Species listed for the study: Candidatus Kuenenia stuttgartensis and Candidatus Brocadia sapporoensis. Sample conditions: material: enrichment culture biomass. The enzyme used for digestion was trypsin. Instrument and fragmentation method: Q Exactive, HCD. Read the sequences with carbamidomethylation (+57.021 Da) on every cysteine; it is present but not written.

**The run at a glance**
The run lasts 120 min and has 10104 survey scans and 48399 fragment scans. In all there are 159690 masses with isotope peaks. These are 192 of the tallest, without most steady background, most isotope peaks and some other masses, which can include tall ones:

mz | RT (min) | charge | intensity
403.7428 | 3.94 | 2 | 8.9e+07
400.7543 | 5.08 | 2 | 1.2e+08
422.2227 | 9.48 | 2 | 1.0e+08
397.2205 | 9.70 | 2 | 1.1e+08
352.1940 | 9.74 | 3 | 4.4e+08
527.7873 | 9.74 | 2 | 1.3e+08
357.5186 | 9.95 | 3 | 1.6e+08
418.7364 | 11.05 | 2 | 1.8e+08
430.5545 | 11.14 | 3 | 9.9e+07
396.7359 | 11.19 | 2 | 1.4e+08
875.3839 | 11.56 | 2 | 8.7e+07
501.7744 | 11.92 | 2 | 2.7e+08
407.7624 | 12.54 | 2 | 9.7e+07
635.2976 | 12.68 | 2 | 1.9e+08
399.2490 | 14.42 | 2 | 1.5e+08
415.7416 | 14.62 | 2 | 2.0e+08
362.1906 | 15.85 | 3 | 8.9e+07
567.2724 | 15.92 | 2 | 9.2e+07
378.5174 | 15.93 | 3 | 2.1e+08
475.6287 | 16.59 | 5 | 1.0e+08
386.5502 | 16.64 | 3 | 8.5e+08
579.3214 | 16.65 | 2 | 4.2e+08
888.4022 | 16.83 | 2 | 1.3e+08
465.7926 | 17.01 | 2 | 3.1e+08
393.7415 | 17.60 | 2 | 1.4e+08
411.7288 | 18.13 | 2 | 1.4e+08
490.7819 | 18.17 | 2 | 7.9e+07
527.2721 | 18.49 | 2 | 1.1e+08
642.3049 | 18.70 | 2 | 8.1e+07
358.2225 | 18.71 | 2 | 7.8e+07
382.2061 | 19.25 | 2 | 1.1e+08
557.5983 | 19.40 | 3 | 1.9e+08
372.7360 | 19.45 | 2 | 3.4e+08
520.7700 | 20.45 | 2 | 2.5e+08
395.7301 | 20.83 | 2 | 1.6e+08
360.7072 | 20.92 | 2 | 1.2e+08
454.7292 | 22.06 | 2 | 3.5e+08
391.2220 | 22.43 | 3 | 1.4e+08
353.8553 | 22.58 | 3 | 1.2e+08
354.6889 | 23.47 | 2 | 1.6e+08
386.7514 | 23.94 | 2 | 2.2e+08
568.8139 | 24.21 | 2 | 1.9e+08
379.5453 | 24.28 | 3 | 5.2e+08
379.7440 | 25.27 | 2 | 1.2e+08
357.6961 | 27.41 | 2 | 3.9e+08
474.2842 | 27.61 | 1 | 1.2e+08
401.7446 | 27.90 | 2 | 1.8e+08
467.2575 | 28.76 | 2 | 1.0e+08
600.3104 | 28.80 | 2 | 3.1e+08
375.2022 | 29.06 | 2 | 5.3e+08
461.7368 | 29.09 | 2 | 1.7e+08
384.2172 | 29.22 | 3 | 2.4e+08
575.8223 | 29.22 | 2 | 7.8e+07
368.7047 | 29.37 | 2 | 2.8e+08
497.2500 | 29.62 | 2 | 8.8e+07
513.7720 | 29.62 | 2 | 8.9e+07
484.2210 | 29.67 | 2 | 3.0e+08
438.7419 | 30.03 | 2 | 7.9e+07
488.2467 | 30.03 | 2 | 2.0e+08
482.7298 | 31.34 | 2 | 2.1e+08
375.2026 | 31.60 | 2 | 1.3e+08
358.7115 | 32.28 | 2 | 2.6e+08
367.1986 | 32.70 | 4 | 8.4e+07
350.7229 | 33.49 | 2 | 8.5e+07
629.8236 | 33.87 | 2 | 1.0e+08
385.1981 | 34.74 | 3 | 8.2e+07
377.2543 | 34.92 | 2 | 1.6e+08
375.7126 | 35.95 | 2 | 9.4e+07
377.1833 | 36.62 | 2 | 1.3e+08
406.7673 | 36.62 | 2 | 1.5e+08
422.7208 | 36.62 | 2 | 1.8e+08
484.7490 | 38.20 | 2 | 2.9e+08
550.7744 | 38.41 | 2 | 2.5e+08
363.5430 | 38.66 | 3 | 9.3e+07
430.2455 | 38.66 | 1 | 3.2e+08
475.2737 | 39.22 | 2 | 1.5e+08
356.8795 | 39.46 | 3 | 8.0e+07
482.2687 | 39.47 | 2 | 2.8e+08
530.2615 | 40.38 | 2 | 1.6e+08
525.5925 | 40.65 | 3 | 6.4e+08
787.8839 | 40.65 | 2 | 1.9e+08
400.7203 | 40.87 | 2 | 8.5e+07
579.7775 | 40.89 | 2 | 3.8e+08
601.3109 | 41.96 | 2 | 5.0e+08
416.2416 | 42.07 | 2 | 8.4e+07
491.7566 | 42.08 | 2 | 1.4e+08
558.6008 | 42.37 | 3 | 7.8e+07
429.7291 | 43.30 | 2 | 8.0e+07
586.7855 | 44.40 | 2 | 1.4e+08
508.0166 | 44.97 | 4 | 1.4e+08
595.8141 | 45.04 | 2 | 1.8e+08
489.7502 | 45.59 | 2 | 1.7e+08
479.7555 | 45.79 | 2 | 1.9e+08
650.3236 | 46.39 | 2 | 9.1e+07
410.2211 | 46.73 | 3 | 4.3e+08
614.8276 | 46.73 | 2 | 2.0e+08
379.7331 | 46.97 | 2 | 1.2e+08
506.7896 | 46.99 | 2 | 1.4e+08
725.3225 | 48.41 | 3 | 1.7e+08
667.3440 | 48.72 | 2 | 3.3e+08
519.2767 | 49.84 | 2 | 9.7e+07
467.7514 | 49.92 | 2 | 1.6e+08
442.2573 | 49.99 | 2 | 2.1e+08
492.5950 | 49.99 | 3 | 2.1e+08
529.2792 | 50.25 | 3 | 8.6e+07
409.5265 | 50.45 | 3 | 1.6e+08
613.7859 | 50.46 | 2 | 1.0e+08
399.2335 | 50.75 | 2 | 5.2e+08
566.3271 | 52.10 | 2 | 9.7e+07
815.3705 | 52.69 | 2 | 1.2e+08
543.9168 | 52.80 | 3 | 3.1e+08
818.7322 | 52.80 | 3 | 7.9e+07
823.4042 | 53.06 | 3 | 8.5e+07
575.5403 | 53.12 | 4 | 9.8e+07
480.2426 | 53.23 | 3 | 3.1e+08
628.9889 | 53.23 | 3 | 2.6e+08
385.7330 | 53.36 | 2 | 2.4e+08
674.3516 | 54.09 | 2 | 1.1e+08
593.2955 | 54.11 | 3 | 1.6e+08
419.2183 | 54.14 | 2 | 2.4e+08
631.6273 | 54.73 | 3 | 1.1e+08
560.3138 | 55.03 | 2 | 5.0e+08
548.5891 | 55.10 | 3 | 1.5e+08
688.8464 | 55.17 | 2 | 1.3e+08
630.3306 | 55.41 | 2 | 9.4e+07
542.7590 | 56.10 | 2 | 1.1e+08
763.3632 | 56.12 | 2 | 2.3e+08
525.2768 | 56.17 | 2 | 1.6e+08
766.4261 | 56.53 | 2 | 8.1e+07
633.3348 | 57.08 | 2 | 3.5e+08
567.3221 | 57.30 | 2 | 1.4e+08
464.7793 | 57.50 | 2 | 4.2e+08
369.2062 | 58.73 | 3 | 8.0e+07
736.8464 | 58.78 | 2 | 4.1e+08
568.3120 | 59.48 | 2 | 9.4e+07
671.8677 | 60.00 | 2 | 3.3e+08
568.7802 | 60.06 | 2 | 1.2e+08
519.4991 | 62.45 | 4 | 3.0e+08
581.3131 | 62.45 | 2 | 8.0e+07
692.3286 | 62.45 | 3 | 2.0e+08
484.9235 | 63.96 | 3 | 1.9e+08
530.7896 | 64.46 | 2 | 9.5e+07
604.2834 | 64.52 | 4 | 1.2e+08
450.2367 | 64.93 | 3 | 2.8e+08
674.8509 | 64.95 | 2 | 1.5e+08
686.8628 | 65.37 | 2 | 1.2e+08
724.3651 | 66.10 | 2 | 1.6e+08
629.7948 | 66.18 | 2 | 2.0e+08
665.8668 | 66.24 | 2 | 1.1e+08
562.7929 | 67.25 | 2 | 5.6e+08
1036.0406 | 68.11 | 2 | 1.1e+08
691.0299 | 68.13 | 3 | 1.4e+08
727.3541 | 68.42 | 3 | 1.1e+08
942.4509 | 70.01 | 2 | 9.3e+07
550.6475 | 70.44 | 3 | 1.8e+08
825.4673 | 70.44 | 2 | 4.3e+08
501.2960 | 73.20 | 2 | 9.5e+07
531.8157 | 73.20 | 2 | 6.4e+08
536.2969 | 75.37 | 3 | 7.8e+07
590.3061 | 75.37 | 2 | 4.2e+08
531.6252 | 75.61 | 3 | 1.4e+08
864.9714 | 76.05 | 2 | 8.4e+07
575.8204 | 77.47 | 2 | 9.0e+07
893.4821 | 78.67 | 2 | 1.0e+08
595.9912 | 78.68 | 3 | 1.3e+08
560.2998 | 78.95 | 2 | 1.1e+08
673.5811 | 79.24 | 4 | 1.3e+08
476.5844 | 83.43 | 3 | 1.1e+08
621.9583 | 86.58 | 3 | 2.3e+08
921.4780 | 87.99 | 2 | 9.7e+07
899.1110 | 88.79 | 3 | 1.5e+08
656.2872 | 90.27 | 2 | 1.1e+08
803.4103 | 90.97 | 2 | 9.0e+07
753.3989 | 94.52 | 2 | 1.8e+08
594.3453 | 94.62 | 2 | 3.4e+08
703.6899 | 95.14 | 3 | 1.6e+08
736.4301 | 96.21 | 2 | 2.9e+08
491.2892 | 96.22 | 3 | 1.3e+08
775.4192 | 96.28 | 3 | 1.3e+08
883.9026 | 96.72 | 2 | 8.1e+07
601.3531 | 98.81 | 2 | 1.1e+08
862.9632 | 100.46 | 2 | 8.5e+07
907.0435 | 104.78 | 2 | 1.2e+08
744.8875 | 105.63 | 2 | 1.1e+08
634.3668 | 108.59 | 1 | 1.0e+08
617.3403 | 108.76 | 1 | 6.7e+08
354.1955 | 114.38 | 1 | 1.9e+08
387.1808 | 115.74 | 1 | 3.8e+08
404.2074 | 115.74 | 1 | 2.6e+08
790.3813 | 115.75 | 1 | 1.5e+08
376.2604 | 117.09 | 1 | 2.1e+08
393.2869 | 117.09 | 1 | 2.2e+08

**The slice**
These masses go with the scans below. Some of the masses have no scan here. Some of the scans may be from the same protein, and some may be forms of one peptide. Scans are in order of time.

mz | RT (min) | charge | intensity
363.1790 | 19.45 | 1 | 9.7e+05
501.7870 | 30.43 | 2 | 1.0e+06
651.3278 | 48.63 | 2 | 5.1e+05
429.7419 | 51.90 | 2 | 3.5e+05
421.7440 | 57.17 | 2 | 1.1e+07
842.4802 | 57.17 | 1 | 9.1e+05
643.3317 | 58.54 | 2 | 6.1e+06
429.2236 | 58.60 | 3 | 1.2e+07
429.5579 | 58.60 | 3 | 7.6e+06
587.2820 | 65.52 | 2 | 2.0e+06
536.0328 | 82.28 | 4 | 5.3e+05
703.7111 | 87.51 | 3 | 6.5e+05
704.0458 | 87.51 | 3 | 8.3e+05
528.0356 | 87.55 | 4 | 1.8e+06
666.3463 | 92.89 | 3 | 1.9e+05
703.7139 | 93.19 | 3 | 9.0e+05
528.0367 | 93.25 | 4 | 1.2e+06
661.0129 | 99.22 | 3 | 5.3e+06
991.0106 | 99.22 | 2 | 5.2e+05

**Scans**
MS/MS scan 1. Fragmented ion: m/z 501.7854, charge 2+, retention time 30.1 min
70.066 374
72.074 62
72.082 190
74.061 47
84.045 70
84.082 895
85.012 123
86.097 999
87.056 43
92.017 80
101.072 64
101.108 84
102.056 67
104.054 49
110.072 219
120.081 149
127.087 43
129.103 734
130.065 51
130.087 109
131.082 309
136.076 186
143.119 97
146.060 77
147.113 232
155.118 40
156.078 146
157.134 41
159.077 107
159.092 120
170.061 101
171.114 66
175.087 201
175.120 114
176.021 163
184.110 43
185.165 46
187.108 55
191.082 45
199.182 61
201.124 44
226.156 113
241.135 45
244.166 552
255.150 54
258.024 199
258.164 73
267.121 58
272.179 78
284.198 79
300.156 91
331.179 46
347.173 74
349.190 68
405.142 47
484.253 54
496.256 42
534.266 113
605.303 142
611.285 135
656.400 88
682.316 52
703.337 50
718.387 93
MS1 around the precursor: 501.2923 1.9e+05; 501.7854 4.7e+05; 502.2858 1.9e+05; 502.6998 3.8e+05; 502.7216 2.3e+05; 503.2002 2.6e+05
Ions assigned:
147.11 y1
244.17 y2
656.40 y6
347.17 b2
267.12 b4++
129.10 y1-H2O
130.09 y1-NH3
226.16 y2-H2O
101.11 a1
300.16 int. ADI
405.14 int. W[+31.9898]AD
70.07 Imm-P
84.08 Imm-K-NH3
86.10 Imm-L/I
159.09 Imm-W
Best candidate: KW[+31.9898]ADILPK
Match probability: 60%

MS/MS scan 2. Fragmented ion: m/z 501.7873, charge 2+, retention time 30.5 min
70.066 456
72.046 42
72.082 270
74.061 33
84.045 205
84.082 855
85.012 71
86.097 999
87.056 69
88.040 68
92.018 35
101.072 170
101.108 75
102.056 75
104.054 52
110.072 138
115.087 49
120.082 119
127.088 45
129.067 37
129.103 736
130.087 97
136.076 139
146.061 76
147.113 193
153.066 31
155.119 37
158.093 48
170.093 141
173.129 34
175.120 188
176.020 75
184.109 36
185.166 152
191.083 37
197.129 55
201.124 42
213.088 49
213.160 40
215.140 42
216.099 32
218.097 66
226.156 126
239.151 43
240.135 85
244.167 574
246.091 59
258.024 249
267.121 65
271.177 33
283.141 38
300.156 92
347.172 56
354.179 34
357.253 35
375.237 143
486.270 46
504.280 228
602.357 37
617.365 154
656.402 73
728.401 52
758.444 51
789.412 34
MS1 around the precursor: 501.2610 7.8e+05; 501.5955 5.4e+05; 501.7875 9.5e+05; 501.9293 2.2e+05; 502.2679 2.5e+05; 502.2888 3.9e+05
Ions assigned:
147.11 y1
244.17 y2
357.25 y3
656.40 y6
347.17 b2
267.12 b4++
129.10 y1-H2O
130.09 y1-NH3
226.16 y2-H2O
101.11 a1
300.16 int. ADI
70.07 Imm-P
84.08 Imm-K-NH3
86.10 Imm-L/I
88.04 Imm-D
Best candidate: KW[+31.9898]ADILPK
Match probability: 80%

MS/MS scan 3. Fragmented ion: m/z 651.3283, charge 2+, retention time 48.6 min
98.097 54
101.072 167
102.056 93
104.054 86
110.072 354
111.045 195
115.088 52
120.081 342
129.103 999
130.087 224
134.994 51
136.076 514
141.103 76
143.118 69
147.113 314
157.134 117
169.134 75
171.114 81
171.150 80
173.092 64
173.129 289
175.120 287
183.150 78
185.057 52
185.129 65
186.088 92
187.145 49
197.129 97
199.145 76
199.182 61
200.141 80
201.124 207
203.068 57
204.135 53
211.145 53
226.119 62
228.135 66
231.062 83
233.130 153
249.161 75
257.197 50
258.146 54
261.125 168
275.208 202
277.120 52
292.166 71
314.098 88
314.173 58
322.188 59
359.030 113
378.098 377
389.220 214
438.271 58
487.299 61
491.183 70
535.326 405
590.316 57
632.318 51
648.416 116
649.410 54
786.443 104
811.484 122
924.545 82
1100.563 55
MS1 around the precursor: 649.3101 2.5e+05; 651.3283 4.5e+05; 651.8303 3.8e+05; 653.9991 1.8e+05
Ions assigned:
147.11 y1
275.21 y2
438.27 y3
535.33 y4
648.42 y5
231.06 b2
378.10 b3
491.18 b4
129.10 y1-H2O
130.09 y1-NH3
257.20 y2-H2O
314.10 b3-CH4SO
203.07 a2
389.22 int. PYK
104.05 Imm-M
136.08 Imm-Y
Best candidate: DDM[+15.9949]LYLPYKK
Match probability: 99%

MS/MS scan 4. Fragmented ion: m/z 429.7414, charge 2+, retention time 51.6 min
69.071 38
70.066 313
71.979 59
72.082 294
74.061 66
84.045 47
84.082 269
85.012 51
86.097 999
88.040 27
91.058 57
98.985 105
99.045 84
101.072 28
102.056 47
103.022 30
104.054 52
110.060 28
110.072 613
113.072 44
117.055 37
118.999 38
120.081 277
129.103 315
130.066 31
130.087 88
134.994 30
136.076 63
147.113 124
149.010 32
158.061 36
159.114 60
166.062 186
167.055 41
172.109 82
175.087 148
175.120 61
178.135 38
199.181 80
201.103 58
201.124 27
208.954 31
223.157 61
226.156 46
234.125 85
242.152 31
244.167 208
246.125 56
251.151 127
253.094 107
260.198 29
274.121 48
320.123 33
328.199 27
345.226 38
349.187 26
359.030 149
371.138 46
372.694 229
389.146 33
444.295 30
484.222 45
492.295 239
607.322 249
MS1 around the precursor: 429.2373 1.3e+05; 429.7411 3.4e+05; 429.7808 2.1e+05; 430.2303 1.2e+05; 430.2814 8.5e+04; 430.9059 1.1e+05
Ions assigned: none made
Best candidate: no confident match

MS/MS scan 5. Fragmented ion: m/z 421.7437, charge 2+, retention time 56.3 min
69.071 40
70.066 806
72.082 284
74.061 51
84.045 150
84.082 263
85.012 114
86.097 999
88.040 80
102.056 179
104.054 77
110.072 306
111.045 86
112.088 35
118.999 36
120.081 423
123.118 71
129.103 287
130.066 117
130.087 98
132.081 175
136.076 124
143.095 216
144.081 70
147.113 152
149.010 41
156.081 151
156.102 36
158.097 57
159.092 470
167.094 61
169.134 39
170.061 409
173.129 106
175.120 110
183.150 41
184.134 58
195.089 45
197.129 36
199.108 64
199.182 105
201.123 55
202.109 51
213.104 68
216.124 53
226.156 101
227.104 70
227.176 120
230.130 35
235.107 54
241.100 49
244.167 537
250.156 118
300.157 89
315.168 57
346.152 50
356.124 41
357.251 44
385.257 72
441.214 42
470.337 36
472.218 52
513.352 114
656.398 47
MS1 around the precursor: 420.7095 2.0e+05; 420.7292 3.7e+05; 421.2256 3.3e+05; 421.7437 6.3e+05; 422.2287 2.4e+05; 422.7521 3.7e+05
Ions assigned:
147.11 y1
244.17 y2
357.25 y3
470.34 y4
656.40 y6
129.10 y1-H2O
130.09 y1-NH3
226.16 y2-H2O
230.13 a2
300.16 int. ADI
70.07 Imm-P
84.08 Imm-K-NH3
86.10 Imm-L/I
88.04 Imm-D
159.09 Imm-W
Best candidate: WADILPK
Match probability: 99%

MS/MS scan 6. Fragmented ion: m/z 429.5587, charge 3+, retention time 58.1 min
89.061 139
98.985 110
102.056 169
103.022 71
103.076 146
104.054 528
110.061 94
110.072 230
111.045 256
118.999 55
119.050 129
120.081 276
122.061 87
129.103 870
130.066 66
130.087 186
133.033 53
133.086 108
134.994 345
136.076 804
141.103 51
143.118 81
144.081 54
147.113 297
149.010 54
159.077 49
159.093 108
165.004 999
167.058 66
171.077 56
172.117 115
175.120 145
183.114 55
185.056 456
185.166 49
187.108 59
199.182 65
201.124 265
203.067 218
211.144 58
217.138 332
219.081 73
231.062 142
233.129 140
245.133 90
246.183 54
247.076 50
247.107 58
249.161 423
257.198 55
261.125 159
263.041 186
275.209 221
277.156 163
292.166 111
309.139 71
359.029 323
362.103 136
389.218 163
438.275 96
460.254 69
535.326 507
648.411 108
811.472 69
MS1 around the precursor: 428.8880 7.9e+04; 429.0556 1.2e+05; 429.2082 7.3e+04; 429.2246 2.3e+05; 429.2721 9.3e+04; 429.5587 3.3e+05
Ions assigned:
147.11 y1
275.21 y2
438.28 y3
535.33 y4
648.41 y5
811.47 y6
231.06 b2
362.10 b3
129.10 y1-H2O
130.09 y1-NH3
257.20 y2-H2O
203.07 a2
389.22 int. PYK
104.05 Imm-M
136.08 Imm-Y
Best candidate: DDMLYLPYKK with an M+1 precursor
Match probability: 99%

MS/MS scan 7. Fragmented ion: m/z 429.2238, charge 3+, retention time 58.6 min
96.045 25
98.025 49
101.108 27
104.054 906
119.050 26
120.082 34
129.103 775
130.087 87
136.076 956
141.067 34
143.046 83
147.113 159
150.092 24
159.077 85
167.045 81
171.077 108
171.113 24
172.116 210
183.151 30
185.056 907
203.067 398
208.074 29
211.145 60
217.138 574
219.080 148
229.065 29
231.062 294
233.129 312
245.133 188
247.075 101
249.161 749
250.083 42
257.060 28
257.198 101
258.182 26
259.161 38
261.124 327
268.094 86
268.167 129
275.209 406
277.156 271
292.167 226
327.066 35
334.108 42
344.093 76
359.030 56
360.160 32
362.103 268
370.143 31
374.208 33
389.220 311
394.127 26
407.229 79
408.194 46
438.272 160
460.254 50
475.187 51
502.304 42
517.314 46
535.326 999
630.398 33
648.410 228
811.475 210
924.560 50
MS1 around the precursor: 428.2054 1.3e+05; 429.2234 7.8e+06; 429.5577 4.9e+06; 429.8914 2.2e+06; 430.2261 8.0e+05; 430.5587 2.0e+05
Against scan 3, the neutral mass is about 15.99 Da lighter. Recurring here: that scan's b2, y1, y2, y3, y4 and y5. Moved by the same mass: that scan's b3 to 362.10, b4 to 475.19.
Ions assigned:
147.11 y1
275.21 y2
438.27 y3
535.33 y4
268.17 y4++
648.41 y5
811.48 y6
924.56 y7
231.06 b2
362.10 b3
475.19 b4
129.10 y1-H2O
130.09 y1-NH3
257.20 y2-H2O
258.18 y2-NH3
517.31 y4-H2O
344.09 b3-H2O
203.07 a2
334.11 a3
183.15 int. LP-CO
211.15 int. LP
217.14 int. ML-CO
219.08 int. DM-CO
233.13 int. PY-CO
245.13 int. ML
247.08 int. DM
249.16 int. LY-CO
261.12 int. PY
277.16 int. LY
292.17 int. YK
360.16 int. DML
374.21 int. YLP
389.22 int. PYK
408.19 int. MLY
502.30 int. LPYK
101.11 Imm-K
104.05 Imm-M
136.08 Imm-Y
Best candidate: DDMLYLPYKK
Match probability: 99%

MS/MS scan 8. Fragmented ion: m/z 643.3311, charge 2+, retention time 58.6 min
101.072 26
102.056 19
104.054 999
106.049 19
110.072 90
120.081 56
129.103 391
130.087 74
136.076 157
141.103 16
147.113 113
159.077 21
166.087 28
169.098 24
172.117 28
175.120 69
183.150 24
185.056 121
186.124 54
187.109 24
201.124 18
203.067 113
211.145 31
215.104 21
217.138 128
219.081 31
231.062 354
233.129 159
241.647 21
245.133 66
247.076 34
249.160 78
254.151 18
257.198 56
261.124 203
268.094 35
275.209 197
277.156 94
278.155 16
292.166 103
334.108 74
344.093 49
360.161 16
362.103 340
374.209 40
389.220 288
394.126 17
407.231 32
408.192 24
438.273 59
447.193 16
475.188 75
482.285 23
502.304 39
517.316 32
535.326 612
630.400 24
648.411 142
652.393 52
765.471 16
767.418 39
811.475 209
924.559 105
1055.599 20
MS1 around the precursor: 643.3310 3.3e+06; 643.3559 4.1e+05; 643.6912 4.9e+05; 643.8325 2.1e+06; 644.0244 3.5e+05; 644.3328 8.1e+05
The same neutral mass as scan 7, at another charge and at about the same time. Recurring here: scan 7's b4, y1, y2, y3, y4, y5, y6 and y7.
Ions assigned:
147.11 y1
275.21 y2
438.27 y3
535.33 y4
648.41 y5
811.48 y6
924.56 y7
1055.60 y8
231.06 b2
362.10 b3
475.19 b4
129.10 y1-H2O
130.09 y1-NH3
257.20 y2-H2O
517.32 y4-H2O
344.09 b3-H2O
203.07 a2
334.11 a3
447.19 a4
183.15 int. LP-CO
211.15 int. LP
217.14 int. ML-CO
219.08 int. DM-CO
233.13 int. PY-CO
245.13 int. ML
247.08 int. DM
249.16 int. LY-CO
261.12 int. PY
277.16 int. LY
292.17 int. YK
360.16 int. DML
374.21 int. YLP
389.22 int. PYK
502.30 int. LPYK
104.05 Imm-M
136.08 Imm-Y
Best candidate: DDMLYLPYKK
Match probability: 99%

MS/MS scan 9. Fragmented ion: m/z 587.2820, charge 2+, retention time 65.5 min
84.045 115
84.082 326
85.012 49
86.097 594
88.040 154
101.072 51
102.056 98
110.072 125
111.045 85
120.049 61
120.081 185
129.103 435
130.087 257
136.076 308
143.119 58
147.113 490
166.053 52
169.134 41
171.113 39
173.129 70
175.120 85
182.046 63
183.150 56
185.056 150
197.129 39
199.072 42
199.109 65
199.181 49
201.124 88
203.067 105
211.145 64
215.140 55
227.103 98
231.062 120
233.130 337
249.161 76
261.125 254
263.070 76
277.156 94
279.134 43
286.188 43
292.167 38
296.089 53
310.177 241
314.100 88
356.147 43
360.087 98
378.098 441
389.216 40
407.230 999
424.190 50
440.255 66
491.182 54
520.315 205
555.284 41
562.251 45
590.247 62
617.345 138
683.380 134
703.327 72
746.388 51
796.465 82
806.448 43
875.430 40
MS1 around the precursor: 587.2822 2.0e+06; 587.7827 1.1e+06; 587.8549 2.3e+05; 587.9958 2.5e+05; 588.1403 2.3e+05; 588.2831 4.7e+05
Against scan 3, the neutral mass is about 128.09 Da lighter. The peaks in common include scan 3's b2, b3, b4 and y1. Shifted by that mass: that scan's y3 to 310.18 (y2 here), y4 to 407.23 (y3 here), y5 to 520.32 (y4 here).
Ions assigned:
147.11 y1
310.18 y2
407.23 y3
520.32 y4
683.38 y5
796.47 y6
231.06 b2
378.10 b3
491.18 b4
129.10 y1-H2O
130.09 y1-NH3
292.17 y2-H2O
314.10 b3-CH4SO
360.09 b3-H2O
590.25 b5-CH4SO
88.04 a1
203.07 a2
555.28 precursor-CH4SO++
183.15 int. LP-CO
211.15 int. LP
233.13 int. PY-CO
249.16 int. LY-CO
261.13 int. PY
263.07 int. DM[+15.9949]
277.16 int. LY
424.19 int. M[+15.9949]LY
84.08 Imm-K-NH3
86.10 Imm-L/I
136.08 Imm-Y
Best candidate: DDM[+15.9949]LYLPYK
Match probability: 99%

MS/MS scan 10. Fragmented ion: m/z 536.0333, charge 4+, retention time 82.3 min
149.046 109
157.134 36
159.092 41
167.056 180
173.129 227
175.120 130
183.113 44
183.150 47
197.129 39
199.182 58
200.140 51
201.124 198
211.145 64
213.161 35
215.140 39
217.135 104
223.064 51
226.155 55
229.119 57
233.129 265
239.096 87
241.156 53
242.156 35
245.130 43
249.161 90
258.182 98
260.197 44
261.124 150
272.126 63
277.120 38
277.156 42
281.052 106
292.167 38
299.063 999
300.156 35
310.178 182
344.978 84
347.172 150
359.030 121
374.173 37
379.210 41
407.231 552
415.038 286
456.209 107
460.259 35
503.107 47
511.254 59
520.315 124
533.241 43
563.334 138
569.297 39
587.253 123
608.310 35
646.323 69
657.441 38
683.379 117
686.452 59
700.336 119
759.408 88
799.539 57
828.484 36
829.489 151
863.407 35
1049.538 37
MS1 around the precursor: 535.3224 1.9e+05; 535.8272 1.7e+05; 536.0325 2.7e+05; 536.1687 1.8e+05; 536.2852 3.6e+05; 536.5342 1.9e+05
Compared with scan 9, the neutral mass is about 967.55 Da heavier. Shared peaks include scan 9's y2, y3, y4 and y5.
Ions assigned:
310.18 y2
407.23 y3
520.32 y4
683.38 y5
347.17 b2
533.24 b4
646.32 b5
759.41 b6
292.17 y2-H2O
300.16 int. ADI
456.21 int. PKDD
587.25 int. PKDDM
700.34 int. PKDDML
159.09 Imm-W
Best candidate: KW[+31.9898]ADILPKDDMLYLPYK
Match probability: 65%

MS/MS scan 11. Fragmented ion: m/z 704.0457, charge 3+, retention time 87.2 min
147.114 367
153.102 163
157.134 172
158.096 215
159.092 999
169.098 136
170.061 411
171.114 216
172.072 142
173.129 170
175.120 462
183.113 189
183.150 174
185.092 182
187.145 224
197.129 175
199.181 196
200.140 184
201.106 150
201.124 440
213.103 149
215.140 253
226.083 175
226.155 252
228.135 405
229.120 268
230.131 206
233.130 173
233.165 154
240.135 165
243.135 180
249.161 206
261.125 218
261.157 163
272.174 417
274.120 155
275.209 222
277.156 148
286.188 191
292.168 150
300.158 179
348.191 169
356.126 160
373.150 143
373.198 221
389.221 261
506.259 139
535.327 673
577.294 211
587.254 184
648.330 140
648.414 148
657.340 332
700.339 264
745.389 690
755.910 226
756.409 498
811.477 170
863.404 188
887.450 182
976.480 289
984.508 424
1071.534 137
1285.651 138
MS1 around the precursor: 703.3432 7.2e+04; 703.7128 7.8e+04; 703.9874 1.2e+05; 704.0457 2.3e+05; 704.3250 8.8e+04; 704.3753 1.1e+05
Ions assigned:
147.11 y1
275.21 y2
535.33 y4
648.41 y5
811.48 y6
1285.65 y10
755.91 y12++
373.15 b3
577.29 y9-NH3++
230.13 a2
300.16 int. ADI
389.22 int. PYK
587.25 int. PKDDM
700.34 int. PKDDML
159.09 Imm-W
756.41 y12++ isotope
Best candidate: WADILPKDDMLYLPYKK with an M+1 precursor
Match probability: 99%

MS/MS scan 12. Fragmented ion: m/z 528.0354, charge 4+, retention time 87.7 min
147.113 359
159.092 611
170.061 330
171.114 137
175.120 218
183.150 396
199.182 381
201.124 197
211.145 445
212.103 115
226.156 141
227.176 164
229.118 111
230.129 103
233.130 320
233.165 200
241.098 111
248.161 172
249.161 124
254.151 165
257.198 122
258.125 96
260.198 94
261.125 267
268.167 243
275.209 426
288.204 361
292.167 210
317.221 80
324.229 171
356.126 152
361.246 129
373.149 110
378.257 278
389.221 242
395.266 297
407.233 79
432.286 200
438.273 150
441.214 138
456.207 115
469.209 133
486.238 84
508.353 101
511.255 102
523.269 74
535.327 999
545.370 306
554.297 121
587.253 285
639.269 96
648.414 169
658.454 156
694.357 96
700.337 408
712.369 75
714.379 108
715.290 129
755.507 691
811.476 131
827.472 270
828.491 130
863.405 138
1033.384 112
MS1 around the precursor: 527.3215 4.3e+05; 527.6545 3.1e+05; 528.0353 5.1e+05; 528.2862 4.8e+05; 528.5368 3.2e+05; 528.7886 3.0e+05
Relative to scan 7, the neutral mass is about 823.46 Da heavier. The peaks in common include scan 7's y1, y2, y3, y4, y4++, y5 and y6.
Ions assigned:
147.11 y1
275.21 y2
438.27 y3
535.33 y4
268.17 y4++
648.41 y5
811.48 y6
258.13 b2
373.15 b3
486.24 b4
257.20 y2-H2O
230.13 a2
324.23 int. ILP
389.22 int. PYK
587.25 int. PKDDM
700.34 int. PKDDML
159.09 Imm-W
Best candidate: WADILPKDDMLYLPYKK
Match probability: 99%

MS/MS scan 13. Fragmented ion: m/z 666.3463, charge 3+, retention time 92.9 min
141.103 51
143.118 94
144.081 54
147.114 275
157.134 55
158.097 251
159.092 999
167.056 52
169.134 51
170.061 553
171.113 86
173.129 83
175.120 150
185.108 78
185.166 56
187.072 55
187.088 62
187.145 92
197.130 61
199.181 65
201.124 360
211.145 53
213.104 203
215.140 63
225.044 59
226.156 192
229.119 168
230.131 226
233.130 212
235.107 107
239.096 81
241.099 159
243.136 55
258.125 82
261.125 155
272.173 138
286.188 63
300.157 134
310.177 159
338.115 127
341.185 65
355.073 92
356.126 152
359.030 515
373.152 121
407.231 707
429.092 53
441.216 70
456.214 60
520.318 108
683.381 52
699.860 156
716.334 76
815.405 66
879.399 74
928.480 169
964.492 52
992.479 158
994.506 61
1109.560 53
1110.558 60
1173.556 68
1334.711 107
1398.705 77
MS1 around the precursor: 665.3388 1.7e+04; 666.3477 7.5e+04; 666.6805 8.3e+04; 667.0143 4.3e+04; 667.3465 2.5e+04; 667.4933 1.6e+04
Relative to scan 9, this peptide measures about 823.47 Da heavier. Shared peaks include scan 9's y1, y2, y3, y4 and y5.
Ions assigned:
147.11 y1
310.18 y2
407.23 y3
520.32 y4
683.38 y5
1173.56 y9
1398.71 y11
699.86 y11++
258.13 b2
373.15 b3
1109.56 y9-CH4SO
1334.71 y11-CH4SO
230.13 a2
300.16 int. ADI
341.19 int. PKD
456.21 int. PKDD
716.33 int. PKDDM[+15.9949]L
159.09 Imm-W
1110.56 y9-CH4SO isotope
Best candidate: WADILPKDDM[+15.9949]LYLPYK
Match probability: 99%

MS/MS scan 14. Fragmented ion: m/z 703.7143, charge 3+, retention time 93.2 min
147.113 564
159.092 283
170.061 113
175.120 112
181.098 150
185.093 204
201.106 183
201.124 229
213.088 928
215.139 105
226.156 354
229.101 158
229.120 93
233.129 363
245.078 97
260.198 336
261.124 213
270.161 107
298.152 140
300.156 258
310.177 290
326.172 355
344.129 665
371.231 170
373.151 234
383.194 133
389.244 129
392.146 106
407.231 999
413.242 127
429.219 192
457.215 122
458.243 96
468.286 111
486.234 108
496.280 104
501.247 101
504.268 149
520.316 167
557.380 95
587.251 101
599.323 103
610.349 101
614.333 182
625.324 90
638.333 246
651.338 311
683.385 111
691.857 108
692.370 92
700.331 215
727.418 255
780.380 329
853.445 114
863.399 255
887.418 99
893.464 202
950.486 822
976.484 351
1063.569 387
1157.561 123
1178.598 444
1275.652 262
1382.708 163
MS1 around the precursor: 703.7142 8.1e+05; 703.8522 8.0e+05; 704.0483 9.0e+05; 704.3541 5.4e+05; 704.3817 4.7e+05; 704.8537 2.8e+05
Against scan 13, this peptide measures about 112.10 Da heavier. Recurring here: that scan's y1, y2, y3, y4 and y5.
Ions assigned:
147.11 y1
310.18 y2
407.23 y3
520.32 y4
683.39 y5
1157.56 y9
1382.71 y11
691.86 y11++
501.25 b4
614.33 b5
727.42 b6
853.45 y14-H2O++
300.16 int. ADI
373.15 int. WAD
413.24 int. ADIL
486.23 int. WADI
587.25 int. PKDDM
159.09 Imm-W
Best candidate: KWADILPKDDMLYLPYK
Match probability: 98%
Further peaks fit a co-eluting peptide: MPDLGLEFDEIK (2+), giving b2 229.10, y2 260.20, b3 344.13, y3 389.24, b4 457.22, y4 504.27, y5 651.34, y6 780.38, y7 893.46, y8 950.49, y9 1063.57, y10 1178.60, y11 1275.65

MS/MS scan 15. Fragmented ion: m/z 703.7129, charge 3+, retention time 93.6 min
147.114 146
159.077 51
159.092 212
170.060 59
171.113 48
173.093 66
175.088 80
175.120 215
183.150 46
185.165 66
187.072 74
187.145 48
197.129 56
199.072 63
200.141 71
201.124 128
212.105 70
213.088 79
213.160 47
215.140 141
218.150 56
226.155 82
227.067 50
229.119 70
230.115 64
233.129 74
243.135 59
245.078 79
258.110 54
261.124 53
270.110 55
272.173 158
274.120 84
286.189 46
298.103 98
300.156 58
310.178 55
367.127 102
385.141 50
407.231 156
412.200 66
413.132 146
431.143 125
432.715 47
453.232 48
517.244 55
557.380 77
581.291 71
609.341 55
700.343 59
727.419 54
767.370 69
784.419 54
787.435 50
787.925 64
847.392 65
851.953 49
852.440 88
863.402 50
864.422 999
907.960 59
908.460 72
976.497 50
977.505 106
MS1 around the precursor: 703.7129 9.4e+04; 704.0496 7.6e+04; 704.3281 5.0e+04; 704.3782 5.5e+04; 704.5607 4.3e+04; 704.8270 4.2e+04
The same precursor as scan 14 and at about the same time. Shared peaks include scan 14's b6, y1, y2 and y3.
Ions assigned:
147.11 y1
310.18 y2
407.23 y3
727.42 b6
851.95 b14++
159.09 Imm-W
Best candidate: KWADILPKDDMLYLPYK
Match probability: 90%

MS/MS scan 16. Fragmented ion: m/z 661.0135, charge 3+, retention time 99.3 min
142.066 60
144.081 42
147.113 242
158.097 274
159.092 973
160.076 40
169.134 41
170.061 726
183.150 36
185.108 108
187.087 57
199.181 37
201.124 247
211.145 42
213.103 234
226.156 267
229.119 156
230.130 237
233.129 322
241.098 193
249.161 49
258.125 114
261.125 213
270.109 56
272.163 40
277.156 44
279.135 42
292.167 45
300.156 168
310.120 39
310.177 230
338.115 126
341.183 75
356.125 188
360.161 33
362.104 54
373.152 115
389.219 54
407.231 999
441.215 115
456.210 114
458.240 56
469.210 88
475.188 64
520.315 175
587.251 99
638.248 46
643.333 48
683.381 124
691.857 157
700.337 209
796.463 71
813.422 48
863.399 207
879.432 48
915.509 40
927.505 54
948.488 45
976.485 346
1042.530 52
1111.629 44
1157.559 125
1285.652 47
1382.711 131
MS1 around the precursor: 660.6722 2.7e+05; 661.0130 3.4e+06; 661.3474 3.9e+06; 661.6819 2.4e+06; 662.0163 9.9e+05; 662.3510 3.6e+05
Relative to scan 13, the neutral mass is about 16.00 Da lighter. The peaks in common include that scan's b2, b3, y1, y2, y3, y4 and y5. Shifted by that mass, divided by the ion's charge: scan 13's y9 to 1157.56, y11 to 1382.71, y11++ to 691.86.
Ions assigned:
147.11 y1
310.18 y2
407.23 y3
520.32 y4
683.38 y5
796.46 y6
927.51 y7
1042.53 y8
1157.56 y9
1285.65 y10
643.33 y10++
1382.71 y11
691.86 y11++
258.13 b2
373.15 b3
292.17 y2-H2O
389.22 y3-H2O
230.13 a2
183.15 int. LP-CO
201.12 int. DI-CO
211.15 int. LP
226.16 int. PK
229.12 int. DI
233.13 int. PY-CO
249.16 int. LY-CO
261.13 int. PY
277.16 int. LY
300.16 int. ADI
341.18 int. PKD
360.16 int. DML
362.10 int. DDM
456.21 int. PKDD
475.19 int. DDML
587.25 int. PKDDM
700.34 int. PKDDML
159.09 Imm-W
Best candidate: WADILPKDDMLYLPYK
Match probability: 99%

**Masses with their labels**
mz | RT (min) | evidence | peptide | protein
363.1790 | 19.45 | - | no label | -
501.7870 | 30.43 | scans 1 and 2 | KW[+31.9898]ADILPK (uncertain) | Hypothetical (Triheme) protein (Q1Q0T9), if the peptide is right
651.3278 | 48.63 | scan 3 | DDM[+15.9949]LYLPYKK | Hypothetical (Triheme) protein (Q1Q0T9)
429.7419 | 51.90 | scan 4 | no label | -
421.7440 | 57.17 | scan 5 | WADILPK | Hypothetical (Triheme) protein (Q1Q0T9)
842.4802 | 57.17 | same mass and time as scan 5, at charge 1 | WADILPK | Hypothetical (Triheme) protein (Q1Q0T9)
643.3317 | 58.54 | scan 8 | DDMLYLPYKK | Hypothetical (Triheme) protein (Q1Q0T9)
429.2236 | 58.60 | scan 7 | DDMLYLPYKK | Hypothetical (Triheme) protein (Q1Q0T9)
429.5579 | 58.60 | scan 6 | DDMLYLPYKK with an M+1 precursor | Hypothetical (Triheme) protein (Q1Q0T9)
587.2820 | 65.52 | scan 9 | DDM[+15.9949]LYLPYK | Hypothetical (Triheme) protein (Q1Q0T9)
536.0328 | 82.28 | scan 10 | KW[+31.9898]ADILPKDDMLYLPYK (uncertain) | Hypothetical (Triheme) protein (Q1Q0T9), if the peptide is right
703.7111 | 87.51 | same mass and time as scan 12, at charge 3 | WADILPKDDMLYLPYKK | Hypothetical (Triheme) protein (Q1Q0T9)
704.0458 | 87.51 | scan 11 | WADILPKDDMLYLPYKK with an M+1 precursor | Hypothetical (Triheme) protein (Q1Q0T9)
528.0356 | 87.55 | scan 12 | WADILPKDDMLYLPYKK | Hypothetical (Triheme) protein (Q1Q0T9)
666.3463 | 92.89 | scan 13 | WADILPKDDM[+15.9949]LYLPYK | Hypothetical (Triheme) protein (Q1Q0T9)
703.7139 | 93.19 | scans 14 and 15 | KWADILPKDDMLYLPYK | Hypothetical (Triheme) protein (Q1Q0T9)
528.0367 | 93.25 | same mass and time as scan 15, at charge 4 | KWADILPKDDMLYLPYK | Hypothetical (Triheme) protein (Q1Q0T9)
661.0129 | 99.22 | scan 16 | WADILPKDDMLYLPYK | Hypothetical (Triheme) protein (Q1Q0T9)
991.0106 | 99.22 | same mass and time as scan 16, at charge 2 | WADILPKDDMLYLPYK | Hypothetical (Triheme) protein (Q1Q0T9)

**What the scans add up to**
- Scans 3, 5, 6, 7, 8, 9, 11, 12, 13, 14, 15 and 16: 6 peptides of Hypothetical (Triheme) protein (KsCSTR_28140, Q1Q0T9, Kuenenia stuttgartiensis). These scans cover residues 217-234 of its 236 residues. Scans 1, 2 and 10 may belong here too.